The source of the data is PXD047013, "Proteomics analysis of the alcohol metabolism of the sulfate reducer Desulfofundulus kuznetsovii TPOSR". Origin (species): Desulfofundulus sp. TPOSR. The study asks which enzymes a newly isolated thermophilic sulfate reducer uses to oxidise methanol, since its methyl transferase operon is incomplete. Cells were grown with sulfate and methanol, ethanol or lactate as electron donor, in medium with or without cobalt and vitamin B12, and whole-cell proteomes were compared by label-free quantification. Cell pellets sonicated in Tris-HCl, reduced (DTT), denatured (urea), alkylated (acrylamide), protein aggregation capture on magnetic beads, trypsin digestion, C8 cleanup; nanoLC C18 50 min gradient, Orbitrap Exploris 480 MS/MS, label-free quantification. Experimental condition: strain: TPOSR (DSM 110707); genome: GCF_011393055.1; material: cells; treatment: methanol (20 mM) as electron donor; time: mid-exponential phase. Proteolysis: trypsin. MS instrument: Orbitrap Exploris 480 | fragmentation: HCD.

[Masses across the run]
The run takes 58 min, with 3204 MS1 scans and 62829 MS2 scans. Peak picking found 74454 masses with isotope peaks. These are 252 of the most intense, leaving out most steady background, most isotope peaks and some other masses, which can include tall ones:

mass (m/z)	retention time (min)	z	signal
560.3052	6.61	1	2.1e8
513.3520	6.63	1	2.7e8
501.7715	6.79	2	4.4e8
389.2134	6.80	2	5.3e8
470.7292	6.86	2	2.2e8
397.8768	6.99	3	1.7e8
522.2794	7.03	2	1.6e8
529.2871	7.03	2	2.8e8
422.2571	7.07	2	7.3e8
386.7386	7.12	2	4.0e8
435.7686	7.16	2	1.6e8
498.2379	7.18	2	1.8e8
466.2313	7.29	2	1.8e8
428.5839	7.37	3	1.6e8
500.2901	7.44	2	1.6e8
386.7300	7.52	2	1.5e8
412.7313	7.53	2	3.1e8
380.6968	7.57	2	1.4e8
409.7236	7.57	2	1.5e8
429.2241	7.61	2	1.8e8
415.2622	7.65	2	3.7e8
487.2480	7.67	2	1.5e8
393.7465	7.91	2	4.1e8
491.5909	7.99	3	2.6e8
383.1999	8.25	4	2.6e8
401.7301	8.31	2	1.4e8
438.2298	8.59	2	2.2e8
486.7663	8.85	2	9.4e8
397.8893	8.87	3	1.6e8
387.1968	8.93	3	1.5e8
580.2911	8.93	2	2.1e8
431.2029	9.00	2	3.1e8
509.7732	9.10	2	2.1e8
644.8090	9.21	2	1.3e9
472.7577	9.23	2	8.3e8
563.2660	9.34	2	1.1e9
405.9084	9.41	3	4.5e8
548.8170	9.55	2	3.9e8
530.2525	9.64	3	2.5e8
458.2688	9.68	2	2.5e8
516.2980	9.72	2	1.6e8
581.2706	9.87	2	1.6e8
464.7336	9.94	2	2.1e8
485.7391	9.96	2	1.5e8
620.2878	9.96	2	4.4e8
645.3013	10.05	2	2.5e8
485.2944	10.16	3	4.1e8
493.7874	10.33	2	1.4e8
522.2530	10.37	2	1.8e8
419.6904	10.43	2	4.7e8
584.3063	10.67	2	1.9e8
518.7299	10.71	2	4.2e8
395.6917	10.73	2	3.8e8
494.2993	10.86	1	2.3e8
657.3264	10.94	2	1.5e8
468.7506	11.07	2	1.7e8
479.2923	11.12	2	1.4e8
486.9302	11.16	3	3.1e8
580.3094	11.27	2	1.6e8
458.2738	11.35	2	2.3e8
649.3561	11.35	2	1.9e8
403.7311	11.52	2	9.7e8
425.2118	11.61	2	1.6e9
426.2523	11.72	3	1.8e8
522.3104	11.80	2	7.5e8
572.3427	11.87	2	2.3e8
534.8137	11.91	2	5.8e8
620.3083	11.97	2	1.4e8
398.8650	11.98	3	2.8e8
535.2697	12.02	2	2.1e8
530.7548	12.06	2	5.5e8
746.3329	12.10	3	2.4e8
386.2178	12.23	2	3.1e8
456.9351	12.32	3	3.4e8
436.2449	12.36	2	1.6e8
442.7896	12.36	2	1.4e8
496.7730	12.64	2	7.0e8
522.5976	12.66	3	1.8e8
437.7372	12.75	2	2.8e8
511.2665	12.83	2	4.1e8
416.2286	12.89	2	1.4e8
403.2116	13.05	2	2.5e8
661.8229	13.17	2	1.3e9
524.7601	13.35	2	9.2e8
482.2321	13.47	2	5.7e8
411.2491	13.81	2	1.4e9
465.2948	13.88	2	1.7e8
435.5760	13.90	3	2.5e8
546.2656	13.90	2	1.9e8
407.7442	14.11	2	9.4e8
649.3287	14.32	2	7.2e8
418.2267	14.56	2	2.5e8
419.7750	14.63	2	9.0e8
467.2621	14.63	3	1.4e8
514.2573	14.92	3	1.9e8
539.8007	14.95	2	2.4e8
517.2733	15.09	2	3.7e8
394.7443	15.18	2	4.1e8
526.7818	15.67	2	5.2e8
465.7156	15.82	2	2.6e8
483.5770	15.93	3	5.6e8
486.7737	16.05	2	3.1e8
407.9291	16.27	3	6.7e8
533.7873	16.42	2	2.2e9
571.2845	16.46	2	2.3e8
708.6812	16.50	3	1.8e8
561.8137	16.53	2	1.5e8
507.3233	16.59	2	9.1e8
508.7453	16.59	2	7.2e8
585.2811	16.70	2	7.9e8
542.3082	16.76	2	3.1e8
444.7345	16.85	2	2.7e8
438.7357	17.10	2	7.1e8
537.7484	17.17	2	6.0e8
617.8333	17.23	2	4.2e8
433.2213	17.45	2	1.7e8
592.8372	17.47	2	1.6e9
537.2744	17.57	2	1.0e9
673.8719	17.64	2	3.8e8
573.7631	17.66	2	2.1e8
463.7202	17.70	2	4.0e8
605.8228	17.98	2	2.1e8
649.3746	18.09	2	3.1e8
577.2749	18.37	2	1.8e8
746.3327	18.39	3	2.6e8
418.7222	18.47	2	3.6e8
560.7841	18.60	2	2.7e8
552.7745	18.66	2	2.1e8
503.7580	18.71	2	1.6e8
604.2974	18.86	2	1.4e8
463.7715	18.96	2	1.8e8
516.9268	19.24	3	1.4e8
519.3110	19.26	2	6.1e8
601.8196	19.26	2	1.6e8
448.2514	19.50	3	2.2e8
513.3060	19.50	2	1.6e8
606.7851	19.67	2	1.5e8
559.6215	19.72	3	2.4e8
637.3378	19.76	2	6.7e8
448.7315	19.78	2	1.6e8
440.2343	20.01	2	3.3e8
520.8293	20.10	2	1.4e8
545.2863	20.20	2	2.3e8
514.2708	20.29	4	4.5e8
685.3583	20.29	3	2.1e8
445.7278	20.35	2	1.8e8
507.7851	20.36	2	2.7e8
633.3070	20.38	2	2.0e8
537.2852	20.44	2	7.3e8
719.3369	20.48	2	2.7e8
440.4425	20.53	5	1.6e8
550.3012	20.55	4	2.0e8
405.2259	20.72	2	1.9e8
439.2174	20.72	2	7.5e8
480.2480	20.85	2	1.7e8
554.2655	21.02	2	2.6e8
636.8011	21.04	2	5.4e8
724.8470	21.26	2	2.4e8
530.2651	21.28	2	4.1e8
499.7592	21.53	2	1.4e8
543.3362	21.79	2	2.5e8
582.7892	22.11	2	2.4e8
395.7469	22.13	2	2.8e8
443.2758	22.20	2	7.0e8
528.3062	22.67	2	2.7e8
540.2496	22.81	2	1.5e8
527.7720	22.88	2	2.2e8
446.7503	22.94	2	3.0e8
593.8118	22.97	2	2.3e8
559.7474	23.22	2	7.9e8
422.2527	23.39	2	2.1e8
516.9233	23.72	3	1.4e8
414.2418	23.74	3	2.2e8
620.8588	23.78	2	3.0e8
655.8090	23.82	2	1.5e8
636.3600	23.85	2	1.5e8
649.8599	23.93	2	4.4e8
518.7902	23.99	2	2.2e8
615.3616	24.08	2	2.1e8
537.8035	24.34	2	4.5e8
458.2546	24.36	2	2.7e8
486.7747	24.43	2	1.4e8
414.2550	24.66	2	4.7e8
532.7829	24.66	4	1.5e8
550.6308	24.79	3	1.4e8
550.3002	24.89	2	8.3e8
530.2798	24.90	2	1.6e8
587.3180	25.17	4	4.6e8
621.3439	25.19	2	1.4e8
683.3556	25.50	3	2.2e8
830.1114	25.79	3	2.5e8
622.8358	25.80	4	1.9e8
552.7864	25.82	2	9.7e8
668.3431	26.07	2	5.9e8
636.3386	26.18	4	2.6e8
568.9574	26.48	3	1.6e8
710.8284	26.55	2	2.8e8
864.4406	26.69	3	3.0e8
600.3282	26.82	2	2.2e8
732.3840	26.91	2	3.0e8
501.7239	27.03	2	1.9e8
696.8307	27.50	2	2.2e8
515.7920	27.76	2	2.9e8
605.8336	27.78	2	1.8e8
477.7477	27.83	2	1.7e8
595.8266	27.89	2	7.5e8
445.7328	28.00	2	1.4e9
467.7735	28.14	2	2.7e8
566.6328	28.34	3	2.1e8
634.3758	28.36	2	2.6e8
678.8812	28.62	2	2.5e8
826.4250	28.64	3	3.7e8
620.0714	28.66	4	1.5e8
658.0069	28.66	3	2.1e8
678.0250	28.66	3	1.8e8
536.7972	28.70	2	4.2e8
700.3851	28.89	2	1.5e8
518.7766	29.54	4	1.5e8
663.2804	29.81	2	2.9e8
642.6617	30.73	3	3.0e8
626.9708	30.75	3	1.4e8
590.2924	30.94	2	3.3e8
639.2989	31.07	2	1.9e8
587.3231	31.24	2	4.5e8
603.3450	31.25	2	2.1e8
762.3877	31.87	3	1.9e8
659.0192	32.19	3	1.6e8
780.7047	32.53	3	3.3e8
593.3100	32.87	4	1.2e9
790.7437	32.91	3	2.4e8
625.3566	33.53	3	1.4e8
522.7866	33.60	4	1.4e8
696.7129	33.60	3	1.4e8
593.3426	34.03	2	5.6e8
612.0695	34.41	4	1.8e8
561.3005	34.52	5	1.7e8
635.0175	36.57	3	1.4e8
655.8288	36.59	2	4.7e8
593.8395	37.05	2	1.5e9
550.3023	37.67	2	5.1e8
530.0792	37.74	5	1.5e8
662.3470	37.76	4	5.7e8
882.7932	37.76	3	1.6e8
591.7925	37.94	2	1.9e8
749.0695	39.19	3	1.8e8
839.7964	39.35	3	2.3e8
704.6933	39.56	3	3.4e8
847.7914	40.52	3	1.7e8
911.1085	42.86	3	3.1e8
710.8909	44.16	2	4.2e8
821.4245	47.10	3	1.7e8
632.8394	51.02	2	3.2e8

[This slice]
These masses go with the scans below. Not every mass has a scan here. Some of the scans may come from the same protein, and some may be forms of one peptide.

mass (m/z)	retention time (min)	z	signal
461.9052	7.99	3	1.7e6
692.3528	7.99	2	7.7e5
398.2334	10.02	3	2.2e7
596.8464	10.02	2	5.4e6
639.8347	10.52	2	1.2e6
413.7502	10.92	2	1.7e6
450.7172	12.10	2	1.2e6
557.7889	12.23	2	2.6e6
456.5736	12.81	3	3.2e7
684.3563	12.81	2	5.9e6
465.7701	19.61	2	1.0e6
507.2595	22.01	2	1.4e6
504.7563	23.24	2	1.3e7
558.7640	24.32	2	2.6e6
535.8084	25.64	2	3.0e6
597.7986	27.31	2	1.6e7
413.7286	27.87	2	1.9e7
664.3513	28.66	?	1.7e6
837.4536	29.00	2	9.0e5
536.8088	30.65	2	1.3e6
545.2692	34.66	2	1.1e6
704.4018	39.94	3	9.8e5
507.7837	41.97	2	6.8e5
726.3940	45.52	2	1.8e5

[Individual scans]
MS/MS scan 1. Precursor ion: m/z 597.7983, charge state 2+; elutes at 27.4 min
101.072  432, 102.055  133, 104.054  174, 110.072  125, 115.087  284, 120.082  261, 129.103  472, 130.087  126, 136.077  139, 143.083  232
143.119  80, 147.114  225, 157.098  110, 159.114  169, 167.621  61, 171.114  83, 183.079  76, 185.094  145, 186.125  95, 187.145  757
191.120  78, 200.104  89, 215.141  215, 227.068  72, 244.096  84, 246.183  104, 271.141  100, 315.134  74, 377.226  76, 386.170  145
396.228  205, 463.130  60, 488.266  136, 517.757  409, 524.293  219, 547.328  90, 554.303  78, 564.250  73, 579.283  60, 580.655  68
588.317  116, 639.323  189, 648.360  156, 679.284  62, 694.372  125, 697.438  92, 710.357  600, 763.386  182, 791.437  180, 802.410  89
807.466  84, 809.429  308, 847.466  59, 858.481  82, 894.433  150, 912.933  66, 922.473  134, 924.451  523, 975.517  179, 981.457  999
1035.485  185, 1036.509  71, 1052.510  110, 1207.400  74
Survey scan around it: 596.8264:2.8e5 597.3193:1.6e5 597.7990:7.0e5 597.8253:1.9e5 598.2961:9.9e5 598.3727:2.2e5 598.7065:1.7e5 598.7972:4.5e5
Assigned peaks: 147.114 = y1 +K | 246.183 = y2 +V | 377.226 = y3 +M | 524.293 = y4 +F | 639.323 = y5 +D | 710.357 = y6 +A | 809.429 = y7 +V | 924.451 = y8 +D | 1052.510 = y9 +Q | 143.083 = b2 +AA | 271.141 = b3 +Q | 386.170 = b4 +D | 129.103 = y1-H2O | 130.087 = y1-NH3 | 1035.485 = y9-NH3 | 517.757 = y9-H2O++ | 115.087 = a2 | 315.134 = internal-AQD | 101.072 = Q immonium | 104.054 = M immonium | 120.082 = F immonium
Leading candidate: AAQDVADFMVK
Confidence: 99%
Other possibilities: none
Source protein: Redox-sensing transcriptional repressor Rex (rex, A0A1M6L7M0, Desulfofundulus thermosubterraneus)

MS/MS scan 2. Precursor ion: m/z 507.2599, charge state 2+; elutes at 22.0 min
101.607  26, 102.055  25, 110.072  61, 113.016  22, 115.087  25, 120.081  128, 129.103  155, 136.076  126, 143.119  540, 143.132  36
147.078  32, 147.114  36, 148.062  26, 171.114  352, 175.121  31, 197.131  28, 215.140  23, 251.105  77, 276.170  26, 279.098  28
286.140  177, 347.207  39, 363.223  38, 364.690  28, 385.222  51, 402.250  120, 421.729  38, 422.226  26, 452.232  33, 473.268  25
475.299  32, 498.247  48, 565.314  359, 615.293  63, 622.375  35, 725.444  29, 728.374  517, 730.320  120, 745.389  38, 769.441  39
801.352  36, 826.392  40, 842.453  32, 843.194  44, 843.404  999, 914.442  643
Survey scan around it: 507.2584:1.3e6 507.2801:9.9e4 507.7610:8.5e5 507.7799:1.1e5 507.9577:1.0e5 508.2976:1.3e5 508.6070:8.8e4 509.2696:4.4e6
Assigned peaks: 402.250 = y3 +NRL | 565.314 = y4 +Y | 728.374 = y5 +Y | 364.690 = y5++ | 843.404 = y6 +D | 914.442 = y7 +A | 171.114 = b2 +VA | 286.140 = b3 +D | 385.222 = y3-NH3 | 143.119 = a2 | 498.247 = p-H2O++ | 251.105 = internal-DY-CO | 279.098 = internal-DY | 136.076 = Y immonium
Leading candidate: VADYYNRL
Confidence: 99%
Other possibilities: none
Source protein: 3'-phosphate/5'-hydroxy nucleic acid ligase (SAMN02745219_00991, A0A1M6DNX5, Desulfofundulus thermosubterraneus)

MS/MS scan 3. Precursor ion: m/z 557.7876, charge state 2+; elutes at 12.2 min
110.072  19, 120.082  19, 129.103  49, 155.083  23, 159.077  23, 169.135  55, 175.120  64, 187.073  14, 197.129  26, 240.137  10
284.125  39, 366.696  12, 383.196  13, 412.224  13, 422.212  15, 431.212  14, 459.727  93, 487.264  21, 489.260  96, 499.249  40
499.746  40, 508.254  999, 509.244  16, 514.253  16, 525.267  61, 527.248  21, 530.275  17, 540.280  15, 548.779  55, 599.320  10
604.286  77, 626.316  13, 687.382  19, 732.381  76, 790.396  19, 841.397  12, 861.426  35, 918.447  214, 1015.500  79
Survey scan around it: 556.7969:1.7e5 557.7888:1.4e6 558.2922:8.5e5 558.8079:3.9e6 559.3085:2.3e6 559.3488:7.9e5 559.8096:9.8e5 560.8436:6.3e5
Assigned peaks: 175.120 = y1 +R | 489.260 = y3 +WQ | 604.286 = y4 +D | 732.381 = y5 +K | 366.696 = y5++ | 861.426 = y6 +E | 431.212 = y6++ | 918.447 = y7 +G | 459.727 = y7++ | 1015.500 = y8 +P | 508.254 = y8++ | 197.129 = b2 +VP | 383.196 = b4 +GE | 626.316 = b6 +KD | 422.212 = y6-H2O++ | 499.249 = y8-H2O++ | 169.135 = a2 | 548.779 = p-H2O++ | 155.083 = internal-PG | 159.077 = internal-GE-CO | 187.073 = internal-GE | 284.125 = internal-PGE | 412.224 = internal-PGEK | 527.248 = internal-PGEKD | 499.746 = y8-H2O++ 13C
Leading candidate: VPGEKDWQR
Confidence: 99%
Other possibilities: none
Source protein: Endonuclease, Uma2 family (Restriction endonuclease fold) (SAMN02745219_02779, A0A1M6K3C7, Desulfofundulus thermosubterraneus)

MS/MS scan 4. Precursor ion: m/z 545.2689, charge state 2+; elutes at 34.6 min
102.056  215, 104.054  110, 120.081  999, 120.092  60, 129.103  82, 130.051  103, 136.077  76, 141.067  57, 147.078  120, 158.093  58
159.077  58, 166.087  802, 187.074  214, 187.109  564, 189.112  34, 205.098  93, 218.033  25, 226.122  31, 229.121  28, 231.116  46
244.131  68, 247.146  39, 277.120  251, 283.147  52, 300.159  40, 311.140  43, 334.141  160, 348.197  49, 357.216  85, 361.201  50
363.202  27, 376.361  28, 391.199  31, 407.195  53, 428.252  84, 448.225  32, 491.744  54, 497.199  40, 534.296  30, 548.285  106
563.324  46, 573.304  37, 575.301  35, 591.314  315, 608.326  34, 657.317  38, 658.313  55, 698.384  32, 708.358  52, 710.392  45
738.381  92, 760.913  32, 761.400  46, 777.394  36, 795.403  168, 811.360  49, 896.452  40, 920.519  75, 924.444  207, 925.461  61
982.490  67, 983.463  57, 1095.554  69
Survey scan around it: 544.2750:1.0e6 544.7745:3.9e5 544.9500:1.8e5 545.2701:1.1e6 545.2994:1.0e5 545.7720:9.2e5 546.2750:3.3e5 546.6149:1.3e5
Assigned peaks: 166.087 = y1 +F | 244.131 = b2 +KD | 357.216 = b3 +L | 428.252 = b4 +A | 591.314 = b5 +Y | 738.381 = b6 +F | 795.403 = b7 +G | 924.444 = b8 +E | 277.120 = y2-H2O | 334.141 = y3-H2O | 226.122 = b2-H2O | 573.304 = b5-H2O | 777.394 = b7-H2O | 563.324 = a5 | 710.392 = a6 | 896.452 = a8 | 159.077 = internal-GE-CO | 187.074 = internal-GE | 205.098 = internal-FG | 229.121 = internal-DL | 283.147 = internal-YF-CO | 311.140 = internal-YF | 102.056 = E immonium | 120.081 = F immonium | 136.077 = Y immonium
Leading candidate: KDLAYFGEF
Confidence: 99%
Other possibilities: none
Source protein: Redox-sensing transcriptional repressor Rex (rex, A0A1M6L7M0, Desulfofundulus thermosubterraneus)

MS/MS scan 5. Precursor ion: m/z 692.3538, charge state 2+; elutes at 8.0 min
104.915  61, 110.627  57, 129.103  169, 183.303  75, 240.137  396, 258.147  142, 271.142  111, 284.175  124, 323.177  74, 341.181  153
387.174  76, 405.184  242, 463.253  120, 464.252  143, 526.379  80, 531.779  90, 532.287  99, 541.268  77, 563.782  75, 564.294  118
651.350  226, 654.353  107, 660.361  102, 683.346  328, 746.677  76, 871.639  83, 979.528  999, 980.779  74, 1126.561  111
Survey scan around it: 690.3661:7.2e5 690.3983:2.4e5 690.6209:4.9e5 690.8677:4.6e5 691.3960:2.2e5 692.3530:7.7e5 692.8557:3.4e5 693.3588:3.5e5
Assigned peaks: 284.175 = y2 +HK | 541.268 = y4 +QE | 654.353 = y5 +I | 979.528 = y8 +PEV | 1126.561 = y9 +M(+15.99) | 563.782 = y9++ | 258.147 = b2 +EK | 405.184 = b3 +M(+15.99) | 129.103 = y1-H2O | 240.137 = b2-H2O | 341.181 = b3-CH4SO | 387.174 = b3-H2O | 683.346 = p-H2O++
Leading candidate: EKM(+15.99)PEVIQEHK
Confidence: 99%
Other possibilities: none
Source protein: Redox-sensing transcriptional repressor Rex (rex, A0A1M6L7M0, Desulfofundulus thermosubterraneus)

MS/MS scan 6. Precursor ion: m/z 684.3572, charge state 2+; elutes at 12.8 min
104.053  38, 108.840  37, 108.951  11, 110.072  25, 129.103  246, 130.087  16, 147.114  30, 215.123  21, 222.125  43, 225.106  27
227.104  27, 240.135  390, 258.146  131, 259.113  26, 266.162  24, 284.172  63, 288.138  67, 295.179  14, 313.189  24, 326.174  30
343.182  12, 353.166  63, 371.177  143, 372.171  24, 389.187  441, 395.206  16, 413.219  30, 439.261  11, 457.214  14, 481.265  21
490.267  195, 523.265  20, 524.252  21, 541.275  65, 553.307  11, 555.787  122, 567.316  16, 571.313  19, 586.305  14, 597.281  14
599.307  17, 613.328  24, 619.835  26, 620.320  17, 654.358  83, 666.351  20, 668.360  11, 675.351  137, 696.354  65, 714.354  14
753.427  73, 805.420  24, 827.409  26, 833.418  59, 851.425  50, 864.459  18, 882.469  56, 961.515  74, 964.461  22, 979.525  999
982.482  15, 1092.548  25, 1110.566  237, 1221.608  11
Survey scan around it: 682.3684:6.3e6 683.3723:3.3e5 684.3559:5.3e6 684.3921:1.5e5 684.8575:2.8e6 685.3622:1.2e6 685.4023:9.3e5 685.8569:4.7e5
Compared with scan 5, the neutral mass is about 15.99 Da lighter. Recurring here: that scan's b2, y2, y4, y5 and y8. Shifted by that mass, divided by the ion's charge: scan 5's b3 to 389.187, y9 to 1110.566, y9++ to 555.787.
Assigned peaks: 147.114 = y1 +K | 284.172 = y2 +H | 413.219 = y3 +E | 541.275 = y4 +Q | 654.358 = y5 +I | 753.427 = y6 +V | 882.469 = y7 +E | 979.525 = y8 +P | 490.267 = y8++ | 1110.566 = y9 +M | 555.787 = y9++ | 619.835 = y10++ +K | 258.146 = b2 +EK | 389.187 = b3 +M | 714.354 = b6 +PEV | 1221.608 = b10 | 129.103 = y1-H2O | 130.087 = y1-NH3 | 266.162 = y2-H2O | 395.206 = y3-H2O | 523.265 = y4-H2O | 524.252 = y4-NH3 | 864.459 = y7-H2O | 961.515 = y8-H2O | 481.265 = y8-H2O++ | 1092.548 = y9-H2O | 240.135 = b2-H2O | 371.177 = b3-H2O | 675.351 = p-H2O++ | 227.104 = internal-PE | 326.174 = internal-PEV | 439.261 = internal-PEVI | 457.214 = internal-MPEV | 567.316 = internal-PEVIQ | 696.354 = internal-PEVIQE | 104.053 = M immonium | 110.072 = H immonium
Leading candidate: EKMPEVIQEHK
Confidence: 99%
Other possibilities: none
Source protein: Redox-sensing transcriptional repressor Rex (rex, A0A1M6L7M0, Desulfofundulus thermosubterraneus)

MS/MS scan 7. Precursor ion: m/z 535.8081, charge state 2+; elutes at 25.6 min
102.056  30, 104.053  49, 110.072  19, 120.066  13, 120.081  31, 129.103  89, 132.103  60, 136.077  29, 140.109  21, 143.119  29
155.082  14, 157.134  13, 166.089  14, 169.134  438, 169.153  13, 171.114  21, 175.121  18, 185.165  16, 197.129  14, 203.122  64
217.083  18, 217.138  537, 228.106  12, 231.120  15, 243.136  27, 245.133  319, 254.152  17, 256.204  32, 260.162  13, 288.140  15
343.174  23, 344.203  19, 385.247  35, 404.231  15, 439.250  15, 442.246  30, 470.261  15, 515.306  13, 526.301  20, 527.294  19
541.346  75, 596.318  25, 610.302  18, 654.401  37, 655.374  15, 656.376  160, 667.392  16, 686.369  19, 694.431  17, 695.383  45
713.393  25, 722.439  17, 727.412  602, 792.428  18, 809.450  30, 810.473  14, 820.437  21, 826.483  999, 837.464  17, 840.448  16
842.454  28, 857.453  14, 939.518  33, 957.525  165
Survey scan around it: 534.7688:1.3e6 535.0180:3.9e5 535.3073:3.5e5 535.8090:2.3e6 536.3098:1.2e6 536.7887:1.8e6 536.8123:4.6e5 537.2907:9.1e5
Assigned peaks: 132.103 = y1 +L | 385.247 = y4 +PGV | 541.346 = y5 +R | 656.376 = y6 +D | 727.412 = y7 +A | 826.483 = y8 +V | 957.525 = y9 +M | 245.133 = b2 +LM | 344.203 = b3 +V | 686.369 = b6 +ADR | 840.448 = b8 +PG | 939.518 = b9 +V | 470.261 = b9++ | 809.450 = y8-NH3 | 217.138 = a2 | 527.294 = p-NH3++ | 143.119 = internal-VA-CO | 155.082 = internal-PG | 171.114 = internal-VA | 203.122 = internal-MV-CO | 231.120 = internal-MV | 254.152 = internal-PGV | 343.174 = internal-ADR | 442.246 = internal-VADR | 104.053 = M immonium
Leading candidate: LMVADRPGVL
Confidence: 99%
Other possibilities: none
Source protein: Homoserine dehydrogenase (SAMN02745219_03400, A0A1M6MCQ2, Desulfofundulus thermosubterraneus)

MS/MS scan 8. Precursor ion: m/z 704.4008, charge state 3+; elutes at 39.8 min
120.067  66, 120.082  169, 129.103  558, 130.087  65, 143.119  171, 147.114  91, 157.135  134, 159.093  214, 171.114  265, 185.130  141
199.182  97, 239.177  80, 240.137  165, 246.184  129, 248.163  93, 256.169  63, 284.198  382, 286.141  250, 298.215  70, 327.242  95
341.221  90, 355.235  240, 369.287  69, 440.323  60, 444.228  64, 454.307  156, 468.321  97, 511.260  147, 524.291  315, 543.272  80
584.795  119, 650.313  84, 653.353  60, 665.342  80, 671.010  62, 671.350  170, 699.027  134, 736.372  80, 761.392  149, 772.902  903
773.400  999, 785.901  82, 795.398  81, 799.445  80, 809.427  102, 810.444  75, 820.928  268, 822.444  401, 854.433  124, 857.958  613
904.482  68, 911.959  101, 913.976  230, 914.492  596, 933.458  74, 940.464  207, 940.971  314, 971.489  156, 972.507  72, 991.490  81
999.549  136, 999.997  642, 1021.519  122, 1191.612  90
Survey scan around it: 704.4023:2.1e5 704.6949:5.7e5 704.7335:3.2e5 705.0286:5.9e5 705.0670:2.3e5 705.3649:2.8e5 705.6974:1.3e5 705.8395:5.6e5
Relative to scan 1, this peptide measures about 916.60 Da heavier. The peaks in common include that scan's y1, y2, y4 and y7.
Assigned peaks: 147.114 = y1 +K | 246.184 = y2 +V | 524.291 = y4 +FM | 809.427 = y7 +VAD | 772.902 = y14++ | 822.444 = y15++ +V | 857.958 = y16++ +A | 914.492 = y17++ +I | 999.549 = y19++ +GI | 171.114 = b2 +IG | 284.198 = b3 +I | 468.321 = b5 +IA | 129.103 = y1-H2O | 130.087 = y1-NH3 | 143.119 = a2 | 440.323 = a5 | 286.141 = internal-DVA | 298.215 = internal-IIA | 355.235 = internal-GIIA | 120.082 = F immonium | 773.400 = y14++ 13C
Leading candidate: IGIIAVPPRAAQDVADFMVK
Confidence: 99%
Other possibilities: none
Source protein: Redox-sensing transcriptional repressor Rex (rex, A0A1M6L7M0, Desulfofundulus thermosubterraneus)

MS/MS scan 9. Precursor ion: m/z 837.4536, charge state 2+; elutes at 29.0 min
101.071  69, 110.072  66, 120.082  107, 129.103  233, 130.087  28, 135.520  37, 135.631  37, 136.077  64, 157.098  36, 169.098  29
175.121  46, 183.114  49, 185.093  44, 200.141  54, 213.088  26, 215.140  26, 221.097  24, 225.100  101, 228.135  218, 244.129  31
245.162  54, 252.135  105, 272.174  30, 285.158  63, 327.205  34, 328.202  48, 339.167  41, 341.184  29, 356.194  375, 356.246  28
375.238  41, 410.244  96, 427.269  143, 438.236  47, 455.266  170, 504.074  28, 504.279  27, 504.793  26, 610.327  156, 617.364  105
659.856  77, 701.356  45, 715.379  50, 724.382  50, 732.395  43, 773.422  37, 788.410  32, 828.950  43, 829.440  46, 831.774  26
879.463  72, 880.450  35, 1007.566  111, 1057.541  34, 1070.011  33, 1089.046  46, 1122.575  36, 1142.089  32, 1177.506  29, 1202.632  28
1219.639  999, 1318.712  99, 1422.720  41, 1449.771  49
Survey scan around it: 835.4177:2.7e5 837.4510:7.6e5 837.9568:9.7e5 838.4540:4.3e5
Assigned peaks: 175.121 = y1 +R | 375.238 = y3 +LS | 504.279 = y4 +E | 617.364 = y5 +L | 732.395 = y6 +D | 879.463 = y7 +F | 1007.566 = y8 +K | 1122.575 = y9 +D | 1219.639 = y10 +P | 610.327 = y10++ | 1318.712 = y11 +V | 659.856 = y11++ | 773.422 = y13++ +VQ | 228.135 = b3 +AGV | 356.194 = b4 +Q | 455.266 = b5 +V | 1057.541 = b10 | 1202.632 = y10-NH3 | 715.379 = y12-NH3++ | 339.167 = b4-NH3 | 438.236 = b5-NH3 | 101.071 = a2 | 200.141 = a3 | 328.202 = a4 | 427.269 = a5 | 828.950 = p-NH3++ | 129.103 = internal-GV-CO | 157.098 = internal-GV | 185.093 = internal-PD-CO | 213.088 = internal-PD | 244.129 = internal-DK | 285.158 = internal-GVQ | 327.205 = internal-VQV | 341.184 = internal-PDK | 120.082 = F immonium
Leading candidate: AGVQVPDKFDLELSR
Confidence: 99%
Other possibilities: none
Source protein: nitrite reductase (cytochrome; ammonia-forming) (GFC01_16690, A0A6N7IW88, Desulfofundulus thermobenzoicus)

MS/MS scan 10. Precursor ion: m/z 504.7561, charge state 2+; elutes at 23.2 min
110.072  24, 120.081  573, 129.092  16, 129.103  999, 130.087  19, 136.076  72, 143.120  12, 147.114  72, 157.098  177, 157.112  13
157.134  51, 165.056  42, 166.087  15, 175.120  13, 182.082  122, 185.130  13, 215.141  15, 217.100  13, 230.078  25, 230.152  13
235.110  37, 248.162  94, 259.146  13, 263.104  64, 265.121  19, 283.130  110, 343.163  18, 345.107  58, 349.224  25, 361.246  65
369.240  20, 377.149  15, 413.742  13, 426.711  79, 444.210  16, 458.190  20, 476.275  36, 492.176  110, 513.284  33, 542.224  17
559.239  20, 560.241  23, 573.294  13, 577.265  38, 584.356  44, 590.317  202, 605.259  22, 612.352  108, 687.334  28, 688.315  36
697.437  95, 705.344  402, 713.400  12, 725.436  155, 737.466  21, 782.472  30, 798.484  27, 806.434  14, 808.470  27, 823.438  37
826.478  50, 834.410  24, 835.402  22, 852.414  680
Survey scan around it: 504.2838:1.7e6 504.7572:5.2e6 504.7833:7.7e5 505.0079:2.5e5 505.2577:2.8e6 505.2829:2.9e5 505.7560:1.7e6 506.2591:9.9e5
Assigned peaks: 147.114 = y1 +K | 248.162 = y2 +T | 361.246 = y3 +L | 476.275 = y4 +D | 590.317 = y5 +N | 705.344 = y6 +D | 852.414 = y7 +F | 426.711 = y7++ | 157.098 = b2 +GV | 130.087 = y1-NH3 | 230.152 = y2-H2O | 573.294 = y5-NH3 | 687.334 = y6-H2O | 688.315 = y6-NH3 | 834.410 = y7-H2O | 129.103 = a2 | 215.141 = internal-LT | 230.078 = internal-DN | 235.110 = internal-FD-CO | 263.104 = internal-FD | 343.163 = internal-NDL | 345.107 = internal-DND | 377.149 = internal-FDN | 444.210 = internal-NDLT | 458.190 = internal-DNDL | 492.176 = internal-FDND | 120.081 = F immonium
Leading candidate: GVFDNDLTK
Confidence: 99%
Other possibilities: none
Source protein: Redox-sensing transcriptional repressor Rex (rex, A0A1M6L7M0, Desulfofundulus thermosubterraneus)

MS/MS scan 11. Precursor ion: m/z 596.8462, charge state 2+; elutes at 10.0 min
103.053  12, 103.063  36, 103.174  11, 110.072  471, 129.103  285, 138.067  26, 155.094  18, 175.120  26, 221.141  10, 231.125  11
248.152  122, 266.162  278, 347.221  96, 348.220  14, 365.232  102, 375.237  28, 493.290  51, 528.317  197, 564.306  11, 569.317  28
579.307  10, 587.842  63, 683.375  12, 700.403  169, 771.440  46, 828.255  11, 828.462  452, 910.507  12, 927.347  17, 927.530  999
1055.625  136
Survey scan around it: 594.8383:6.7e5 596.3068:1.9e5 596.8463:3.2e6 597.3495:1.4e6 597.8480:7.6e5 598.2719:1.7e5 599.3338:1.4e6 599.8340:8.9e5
Assigned peaks: 175.120 = y1 +R | 375.237 = y3 +IS | 700.403 = y6 +PVE | 771.440 = y7 +A | 828.462 = y8 +G | 927.530 = y9 +V | 1055.625 = y10 +K | 528.317 = y10++ | 266.162 = b2 +HK | 365.232 = b3 +V | 493.290 = b5 +GA | 683.375 = y6-NH3 | 910.507 = y9-NH3 | 248.152 = b2-H2O | 347.221 = b3-H2O | 587.842 = p-H2O++ | 110.072 = H immonium
Leading candidate: HKVGAPVEISR
Confidence: 99%
Other possibilities: none
Source protein: Homoserine dehydrogenase (SAMN02745219_03400, A0A1M6MCQ2, Desulfofundulus thermosubterraneus)

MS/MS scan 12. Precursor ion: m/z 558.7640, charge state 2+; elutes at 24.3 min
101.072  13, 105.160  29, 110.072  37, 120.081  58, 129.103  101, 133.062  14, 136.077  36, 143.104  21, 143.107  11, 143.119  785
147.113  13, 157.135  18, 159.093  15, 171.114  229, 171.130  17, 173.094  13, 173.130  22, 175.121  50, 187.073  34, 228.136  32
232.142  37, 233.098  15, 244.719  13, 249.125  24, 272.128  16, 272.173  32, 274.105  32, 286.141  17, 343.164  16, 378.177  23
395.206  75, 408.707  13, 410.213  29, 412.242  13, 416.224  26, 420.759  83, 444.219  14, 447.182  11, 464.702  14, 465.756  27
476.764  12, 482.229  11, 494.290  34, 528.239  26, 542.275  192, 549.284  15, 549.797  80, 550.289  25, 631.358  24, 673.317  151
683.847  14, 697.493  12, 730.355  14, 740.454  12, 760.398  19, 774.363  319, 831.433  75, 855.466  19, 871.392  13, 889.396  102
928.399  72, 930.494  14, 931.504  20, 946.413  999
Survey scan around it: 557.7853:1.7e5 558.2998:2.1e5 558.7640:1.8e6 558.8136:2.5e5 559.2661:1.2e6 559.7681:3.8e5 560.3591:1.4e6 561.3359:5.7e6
Assigned peaks: 175.121 = y1 +R | 232.142 = y2 +G | 395.206 = y3 +Y | 542.275 = y4 +F | 673.317 = y5 +M | 774.363 = y6 +T | 889.396 = y7 +D | 946.413 = y8 +G | 171.114 = b2 +AV | 228.136 = b3 +G | 343.164 = b4 +D | 378.177 = y3-NH3 | 871.392 = y7-H2O | 928.399 = y8-H2O | 464.702 = y8-H2O++ | 143.119 = a2 | 233.098 = internal-TM | 272.128 = internal-VGD | 274.105 = internal-GDT | 120.081 = F immonium | 136.077 = Y immonium
Leading candidate: AVGDTMFYGR
Confidence: 99%
Other possibilities: none
Source protein: Homoserine dehydrogenase (SAMN02745219_03400, A0A1M6MCQ2, Desulfofundulus thermosubterraneus)

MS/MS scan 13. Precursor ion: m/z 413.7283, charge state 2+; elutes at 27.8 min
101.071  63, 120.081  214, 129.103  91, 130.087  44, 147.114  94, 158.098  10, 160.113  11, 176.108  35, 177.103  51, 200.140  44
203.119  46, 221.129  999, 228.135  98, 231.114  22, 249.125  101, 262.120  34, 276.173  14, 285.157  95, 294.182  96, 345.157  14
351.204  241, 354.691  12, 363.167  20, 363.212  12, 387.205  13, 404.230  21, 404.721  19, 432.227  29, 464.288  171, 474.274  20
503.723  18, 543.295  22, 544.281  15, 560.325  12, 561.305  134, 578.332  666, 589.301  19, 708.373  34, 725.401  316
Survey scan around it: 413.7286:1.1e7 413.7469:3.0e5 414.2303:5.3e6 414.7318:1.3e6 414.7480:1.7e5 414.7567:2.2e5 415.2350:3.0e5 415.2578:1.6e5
Assigned peaks: 147.114 = y1 +K | 294.182 = y2 +F | 351.204 = y3 +G | 464.288 = y4 +L | 578.332 = y5 +N | 725.401 = y6 +F | 249.125 = b2 +TF | 363.167 = b3 +N | 129.103 = y1-H2O | 130.087 = y1-NH3 | 276.173 = y2-H2O | 561.305 = y5-NH3 | 708.373 = y6-NH3 | 354.691 = y6-NH3++ | 231.114 = b2-H2O | 345.157 = b3-H2O | 221.129 = a2 | 404.721 = p-H2O++ | 200.140 = internal-NL-CO | 228.135 = internal-NL | 262.120 = internal-FN | 285.157 = internal-NLG | 432.227 = internal-FNLG | 120.081 = F immonium
Leading candidate: TFNLGFK
Confidence: 99%
Other possibilities: none
Source protein: Redox-sensing transcriptional repressor Rex (rex, A0A1M6L7M0, Desulfofundulus thermosubterraneus)

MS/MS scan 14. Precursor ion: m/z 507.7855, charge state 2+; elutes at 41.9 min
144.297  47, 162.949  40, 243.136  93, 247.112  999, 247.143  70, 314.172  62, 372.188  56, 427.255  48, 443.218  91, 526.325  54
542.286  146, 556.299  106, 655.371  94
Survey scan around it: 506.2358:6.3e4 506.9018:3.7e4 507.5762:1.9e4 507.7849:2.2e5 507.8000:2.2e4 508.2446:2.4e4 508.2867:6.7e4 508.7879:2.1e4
Assigned peaks: 247.112 = y2 +PM | 314.172 = b3 +IAE | 427.255 = b4 +L | 556.299 = b5 +E | 655.371 = b6 +V | 243.136 = internal-EL | 443.218 = internal-AELE
Leading candidate: IAELEVLPM
Confidence: 99%
Other possibilities: none
Source protein: Redox-sensing transcriptional repressor Rex (rex, A0A1M6L7M0, Desulfofundulus thermosubterraneus)

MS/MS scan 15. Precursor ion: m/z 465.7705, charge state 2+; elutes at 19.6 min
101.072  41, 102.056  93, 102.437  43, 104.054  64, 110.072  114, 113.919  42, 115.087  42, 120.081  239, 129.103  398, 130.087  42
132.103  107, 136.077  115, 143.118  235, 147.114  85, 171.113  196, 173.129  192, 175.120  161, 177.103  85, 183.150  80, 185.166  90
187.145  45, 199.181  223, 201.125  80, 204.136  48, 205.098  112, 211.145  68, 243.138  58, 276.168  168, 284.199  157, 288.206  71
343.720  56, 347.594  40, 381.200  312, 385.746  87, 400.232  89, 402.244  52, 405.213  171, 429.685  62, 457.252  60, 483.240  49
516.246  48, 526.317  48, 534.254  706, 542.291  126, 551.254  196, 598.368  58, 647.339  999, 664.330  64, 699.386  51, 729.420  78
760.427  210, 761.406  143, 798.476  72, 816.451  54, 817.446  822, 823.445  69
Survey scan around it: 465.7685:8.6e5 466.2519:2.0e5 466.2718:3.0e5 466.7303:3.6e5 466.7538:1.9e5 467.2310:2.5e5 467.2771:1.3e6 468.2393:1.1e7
Assigned peaks: 175.120 = y1 +R | 276.168 = y2 +T | 405.213 = y3 +E | 534.254 = y4 +E | 647.339 = y5 +I | 760.427 = y6 +I | 817.446 = y7 +G | 171.113 = b2 +LG | 284.199 = b3 +I | 516.246 = y4-H2O | 143.118 = a2 | 457.252 = p-NH3++ | 243.138 = internal-IE | 102.056 = E immonium
Leading candidate: LGIIEETR
Confidence: 99%
Other possibilities: none
Source protein: Endonuclease, Uma2 family (Restriction endonuclease fold) (SAMN02745219_02779, A0A1M6K3C7, Desulfofundulus thermosubterraneus)

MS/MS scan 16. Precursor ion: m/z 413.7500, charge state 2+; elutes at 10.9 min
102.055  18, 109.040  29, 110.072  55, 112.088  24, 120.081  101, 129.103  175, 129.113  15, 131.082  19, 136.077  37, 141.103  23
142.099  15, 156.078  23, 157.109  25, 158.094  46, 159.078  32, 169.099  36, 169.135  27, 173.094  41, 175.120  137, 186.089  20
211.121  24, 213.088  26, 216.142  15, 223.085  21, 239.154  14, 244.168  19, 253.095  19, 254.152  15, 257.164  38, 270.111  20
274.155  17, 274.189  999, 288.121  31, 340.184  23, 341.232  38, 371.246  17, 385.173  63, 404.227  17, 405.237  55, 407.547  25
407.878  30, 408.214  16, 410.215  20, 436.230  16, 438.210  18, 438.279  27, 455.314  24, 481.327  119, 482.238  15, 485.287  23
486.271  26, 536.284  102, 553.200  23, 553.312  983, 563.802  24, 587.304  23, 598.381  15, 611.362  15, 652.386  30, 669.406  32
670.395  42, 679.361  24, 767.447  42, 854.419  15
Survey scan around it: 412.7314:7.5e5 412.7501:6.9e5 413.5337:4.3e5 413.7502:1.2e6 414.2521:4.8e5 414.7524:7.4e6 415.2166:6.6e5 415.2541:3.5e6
Assigned peaks: 175.120 = y1 +R | 274.189 = y2 +V | 486.271 = y4 +PD | 670.395 = y6 +AL | 341.232 = b3 +RAL | 438.279 = b4 +P | 553.312 = b5 +D | 652.386 = b6 +V | 157.109 = y1-H2O | 158.094 = y1-NH3 | 257.164 = y2-NH3 | 211.121 = b2-NH3 | 536.284 = b5-NH3 | 129.113 = a1 | 405.237 = p-NH3++ | 213.088 = internal-PD | 112.088 = R-NH3 immonium
Leading candidate: RALPDVR
Confidence: 95%
Other possibilities: none
Source protein: DNA gyrase subunit A (gyrA, A0A1M6D0Y0, Desulfofundulus thermosubterraneus)

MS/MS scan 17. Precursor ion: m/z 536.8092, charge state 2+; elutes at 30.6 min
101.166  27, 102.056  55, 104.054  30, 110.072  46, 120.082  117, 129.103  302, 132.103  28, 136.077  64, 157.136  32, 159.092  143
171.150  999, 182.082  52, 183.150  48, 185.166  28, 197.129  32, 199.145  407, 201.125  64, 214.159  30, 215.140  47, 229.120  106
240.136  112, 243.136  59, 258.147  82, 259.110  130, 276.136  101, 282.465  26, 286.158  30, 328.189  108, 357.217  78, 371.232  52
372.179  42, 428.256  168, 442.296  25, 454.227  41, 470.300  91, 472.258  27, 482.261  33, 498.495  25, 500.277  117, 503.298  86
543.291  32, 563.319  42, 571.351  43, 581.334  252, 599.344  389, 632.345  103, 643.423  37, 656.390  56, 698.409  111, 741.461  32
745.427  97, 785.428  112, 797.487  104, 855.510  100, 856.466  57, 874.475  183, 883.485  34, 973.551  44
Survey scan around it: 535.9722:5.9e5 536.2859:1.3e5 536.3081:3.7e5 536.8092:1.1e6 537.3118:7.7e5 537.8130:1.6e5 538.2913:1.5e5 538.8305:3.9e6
Assigned peaks: 276.136 = y2 +WA | 503.298 = y4 +KV | 632.345 = y5 +E | 745.427 = y6 +L | 874.475 = y7 +E | 973.551 = y8 +V | 199.145 = b2 +VV | 328.189 = b3 +E | 698.409 = b6 +LEK | 797.487 = b7 +V | 856.466 = y7-H2O | 171.150 = a2 | 201.125 = internal-VE-CO | 215.140 = internal-EL-CO | 229.120 = internal-VE | 240.136 = internal-EK-H2O | 243.136 = internal-EL | 258.147 = internal-EK | 286.158 = internal-VW | 357.217 = internal-EKV | 371.232 = internal-LEK | 372.179 = internal-ELE | 470.300 = internal-LEKV | 500.277 = internal-ELEK | 102.056 = E immonium | 159.092 = W immonium
Leading candidate: VVELEKVWA
Confidence: 99%
Other possibilities: none
Source protein: Endonuclease, Uma2 family (Restriction endonuclease fold) (SAMN02745219_02073, A0A1M6HPV7, Desulfofundulus thermosubterraneus)

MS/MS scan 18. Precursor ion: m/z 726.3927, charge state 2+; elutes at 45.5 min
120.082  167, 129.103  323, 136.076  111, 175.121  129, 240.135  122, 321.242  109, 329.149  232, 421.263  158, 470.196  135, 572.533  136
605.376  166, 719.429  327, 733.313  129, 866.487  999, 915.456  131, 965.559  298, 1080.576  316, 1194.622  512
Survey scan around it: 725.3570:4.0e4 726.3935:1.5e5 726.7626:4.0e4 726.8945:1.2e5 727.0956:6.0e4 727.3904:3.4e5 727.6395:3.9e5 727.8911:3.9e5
Assigned peaks: 175.121 = y1 +R | 421.263 = y3 +FV | 605.376 = y5 +AI | 719.429 = y6 +N | 866.487 = y7 +F | 965.559 = y8 +V | 1080.576 = y9 +D | 1194.622 = y10 +N | 240.135 = b3-H2O | 470.196 = b5-NH3 | 120.082 = F immonium
Leading candidate: ASVNDVFNAIFVR
Confidence: 99%
Other possibilities: none
Source protein: Homoserine dehydrogenase (SAMN02745219_03400, A0A1M6MCQ2, Desulfofundulus thermosubterraneus)

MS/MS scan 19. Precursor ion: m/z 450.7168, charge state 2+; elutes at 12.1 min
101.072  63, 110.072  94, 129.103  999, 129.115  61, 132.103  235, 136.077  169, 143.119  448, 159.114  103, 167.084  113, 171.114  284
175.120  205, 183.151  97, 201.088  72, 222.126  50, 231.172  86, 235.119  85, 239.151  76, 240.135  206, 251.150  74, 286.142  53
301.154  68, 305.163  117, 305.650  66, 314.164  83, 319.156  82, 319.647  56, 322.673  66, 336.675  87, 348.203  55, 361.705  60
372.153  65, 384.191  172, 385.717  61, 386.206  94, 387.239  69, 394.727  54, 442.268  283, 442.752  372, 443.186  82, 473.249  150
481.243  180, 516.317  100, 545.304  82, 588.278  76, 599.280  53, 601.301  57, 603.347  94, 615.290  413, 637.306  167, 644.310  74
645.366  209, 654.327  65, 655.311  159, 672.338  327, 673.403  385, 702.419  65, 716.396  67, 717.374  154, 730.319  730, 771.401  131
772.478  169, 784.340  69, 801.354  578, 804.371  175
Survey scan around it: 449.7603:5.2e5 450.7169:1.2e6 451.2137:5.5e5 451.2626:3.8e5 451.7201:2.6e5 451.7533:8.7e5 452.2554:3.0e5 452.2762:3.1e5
Relative to scan 2, the neutral mass is about 113.09 Da lighter. Recurring here: scan 2's b2 and b3. Moved by the same mass: scan 2's y5 to 615.290 (y4 here), y6 to 730.319 (y5 here), y7 to 801.354 (y6 here).
Assigned peaks: 175.120 = y1 +R | 615.290 = y4 +YYN | 730.319 = y5 +D | 801.354 = y6 +A | 171.114 = b2 +VA | 286.142 = b3 +D | 784.340 = y6-NH3 | 143.119 = a2 | 129.115 = R immonium | 136.077 = Y immonium
Leading candidate: VADYYNR
Confidence: 85%
Other possibilities: anything else, probability 15%
Source protein: 3'-phosphate/5'-hydroxy nucleic acid ligase (SAMN02745219_00991, A0A1M6DNX5, Desulfofundulus thermosubterraneus)

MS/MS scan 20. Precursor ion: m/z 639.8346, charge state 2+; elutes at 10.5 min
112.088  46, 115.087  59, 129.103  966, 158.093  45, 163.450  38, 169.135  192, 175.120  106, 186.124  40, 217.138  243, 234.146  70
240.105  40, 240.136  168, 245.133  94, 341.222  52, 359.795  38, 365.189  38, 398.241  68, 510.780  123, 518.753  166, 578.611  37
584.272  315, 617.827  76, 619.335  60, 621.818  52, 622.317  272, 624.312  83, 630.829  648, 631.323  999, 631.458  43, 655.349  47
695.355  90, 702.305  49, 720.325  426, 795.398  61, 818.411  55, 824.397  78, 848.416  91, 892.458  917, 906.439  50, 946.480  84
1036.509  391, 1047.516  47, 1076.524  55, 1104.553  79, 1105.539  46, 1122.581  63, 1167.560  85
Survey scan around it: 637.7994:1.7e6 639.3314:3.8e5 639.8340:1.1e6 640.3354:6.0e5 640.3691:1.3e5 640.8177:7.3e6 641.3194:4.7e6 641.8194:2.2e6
Assigned peaks: 175.120 = y1 +R | 624.312 = y5 | 695.355 = y6 +A | 824.397 = y7 +E | 655.349 = b6 | 818.411 = b7 +Y | 946.480 = b8 +Q | 1047.516 = b9 +T | 1104.553 = b10 +G | 158.093 = a2 | 630.829 = p-H2O++ | 631.323 = p-NH3++ | 112.088 = R-NH3 immonium
Leading candidate: QGIREAYQTGR
Confidence: 99%
Other possibilities: none
Source protein: DNA gyrase subunit A (gyrA, A0A1M6D0Y0, Desulfofundulus thermosubterraneus)

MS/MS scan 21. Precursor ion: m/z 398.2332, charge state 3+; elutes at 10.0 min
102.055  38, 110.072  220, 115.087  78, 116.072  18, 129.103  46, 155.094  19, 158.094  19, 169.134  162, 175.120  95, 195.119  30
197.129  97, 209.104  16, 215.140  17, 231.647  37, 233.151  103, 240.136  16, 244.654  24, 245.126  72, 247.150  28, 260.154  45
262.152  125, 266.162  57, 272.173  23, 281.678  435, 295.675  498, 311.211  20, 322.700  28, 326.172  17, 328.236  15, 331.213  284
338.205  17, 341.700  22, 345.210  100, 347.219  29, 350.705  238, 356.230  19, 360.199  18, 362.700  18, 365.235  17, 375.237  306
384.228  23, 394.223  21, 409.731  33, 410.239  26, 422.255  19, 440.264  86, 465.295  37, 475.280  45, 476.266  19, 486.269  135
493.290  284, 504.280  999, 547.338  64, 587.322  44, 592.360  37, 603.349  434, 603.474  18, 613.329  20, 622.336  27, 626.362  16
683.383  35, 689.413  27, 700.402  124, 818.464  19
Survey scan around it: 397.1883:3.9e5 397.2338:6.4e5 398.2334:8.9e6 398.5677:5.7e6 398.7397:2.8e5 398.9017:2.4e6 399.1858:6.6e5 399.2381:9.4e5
Same neutral mass as scan 11, at another charge and at about the same time. Recurring here: scan 11's b2, b3, b5, y1, y3 and y6.
Assigned peaks: 175.120 = y1 +R | 262.152 = y2 +S | 375.237 = y3 +I | 504.280 = y4 +E | 603.349 = y5 +V | 700.402 = y6 +P | 350.705 = y6++ | 266.162 = b2 +HK | 365.235 = b3 +V | 422.255 = b4 +G | 493.290 = b5 +A | 247.150 = b5++ | 295.675 = b6++ +P | 689.413 = b7 +V | 345.210 = b7++ | 818.464 = b8 +E | 409.731 = b8++ | 158.094 = y1-NH3 | 245.126 = y2-NH3 | 486.269 = y4-H2O | 341.700 = y6-H2O++ | 347.219 = b3-H2O | 475.280 = b5-H2O | 476.266 = b5-NH3 | 465.295 = a5 | 169.134 = internal-PV-CO | 197.129 = internal-PV | 326.172 = internal-PVE | 356.230 = internal-KVGA | 102.055 = E immonium | 110.072 = H immonium
Leading candidate: HKVGAPVEISR
Confidence: 99%
Other possibilities: none
Source protein: Homoserine dehydrogenase (SAMN02745219_03400, A0A1M6MCQ2, Desulfofundulus thermosubterraneus)

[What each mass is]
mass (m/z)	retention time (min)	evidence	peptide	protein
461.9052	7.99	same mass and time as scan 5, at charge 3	EKM(+15.99)PEVIQEHK	rex
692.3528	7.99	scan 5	EKM(+15.99)PEVIQEHK	rex
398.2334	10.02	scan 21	HKVGAPVEISR	Homoserine dehydrogenase (A0A1M6MCQ2)
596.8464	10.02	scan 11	HKVGAPVEISR	Homoserine dehydrogenase (A0A1M6MCQ2)
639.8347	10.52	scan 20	QGIREAYQTGR	gyrA
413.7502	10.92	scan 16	RALPDVR	gyrA
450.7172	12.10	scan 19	VADYYNR	3'-phosphate/5'-hydroxy nucleic acid ligase (A0A1M6DNX5)
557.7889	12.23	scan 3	VPGEKDWQR	Endonuclease, Uma2 family (Restriction endonuclease fold) (A0A1M6K3C7)
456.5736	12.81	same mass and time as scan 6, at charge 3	EKMPEVIQEHK	rex
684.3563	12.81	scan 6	EKMPEVIQEHK	rex
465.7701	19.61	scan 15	LGIIEETR	Endonuclease, Uma2 family (Restriction endonuclease fold) (A0A1M6K3C7)
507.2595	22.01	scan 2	VADYYNRL	3'-phosphate/5'-hydroxy nucleic acid ligase (A0A1M6DNX5)
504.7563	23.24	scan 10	GVFDNDLTK	rex
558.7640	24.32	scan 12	AVGDTMFYGR	Homoserine dehydrogenase (A0A1M6MCQ2)
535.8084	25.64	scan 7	LMVADRPGVL	Homoserine dehydrogenase (A0A1M6MCQ2)
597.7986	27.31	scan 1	AAQDVADFMVK	rex
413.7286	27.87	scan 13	TFNLGFK	rex
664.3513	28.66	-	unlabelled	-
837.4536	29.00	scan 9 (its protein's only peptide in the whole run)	AGVQVPDKFDLELSR	nitrite reductase (cytochrome; ammonia-forming) (A0A6N7IW88) (rests on one peptide)
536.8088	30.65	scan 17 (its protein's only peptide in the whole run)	VVELEKVWA	Endonuclease, Uma2 family (Restriction endonuclease fold) (A0A1M6HPV7) (rests on one peptide)
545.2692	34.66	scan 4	KDLAYFGEF	rex
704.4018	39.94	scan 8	IGIIAVPPRAAQDVADFMVK	rex
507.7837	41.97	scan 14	IAELEVLPM	rex
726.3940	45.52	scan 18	ASVNDVFNAIFVR	Homoserine dehydrogenase (A0A1M6MCQ2)

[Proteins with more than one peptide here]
- Scans 1, 4, 5, 6, 8, 10, 13 and 14: 7 peptides of Redox-sensing transcriptional repressor Rex (rex, A0A1M6L7M0, Desulfofundulus thermosubterraneus). These scans cover residues 50-58, 113-121, 126-145, 148-167 and 202-208 of its 213 residues.
- Scans 2 and 19: 2 peptides of 3'-phosphate/5'-hydroxy nucleic acid ligase (SAMN02745219_00991, A0A1M6DNX5, Desulfofundulus thermosubterraneus). These scans cover residues 174-181 of its 384 residues.
- Scans 3 and 15: 2 peptides of Endonuclease, Uma2 family (Restriction endonuclease fold) (SAMN02745219_02779, A0A1M6K3C7, Desulfofundulus thermosubterraneus). These scans cover residues 97-104 and 154-162 of its 193 residues.
- Scans 7, 11, 12, 18 and 21: 4 peptides of Homoserine dehydrogenase (SAMN02745219_03400, A0A1M6MCQ2, Desulfofundulus thermosubterraneus). These scans cover residues 32-42, 276-288, 291-300 and 354-363 of its 429 residues.
- Scans 16 and 20: 2 peptides of DNA gyrase subunit A (gyrA, A0A1M6D0Y0, Desulfofundulus thermosubterraneus). These scans cover residues 33-39 and 228-238 of its 809 residues.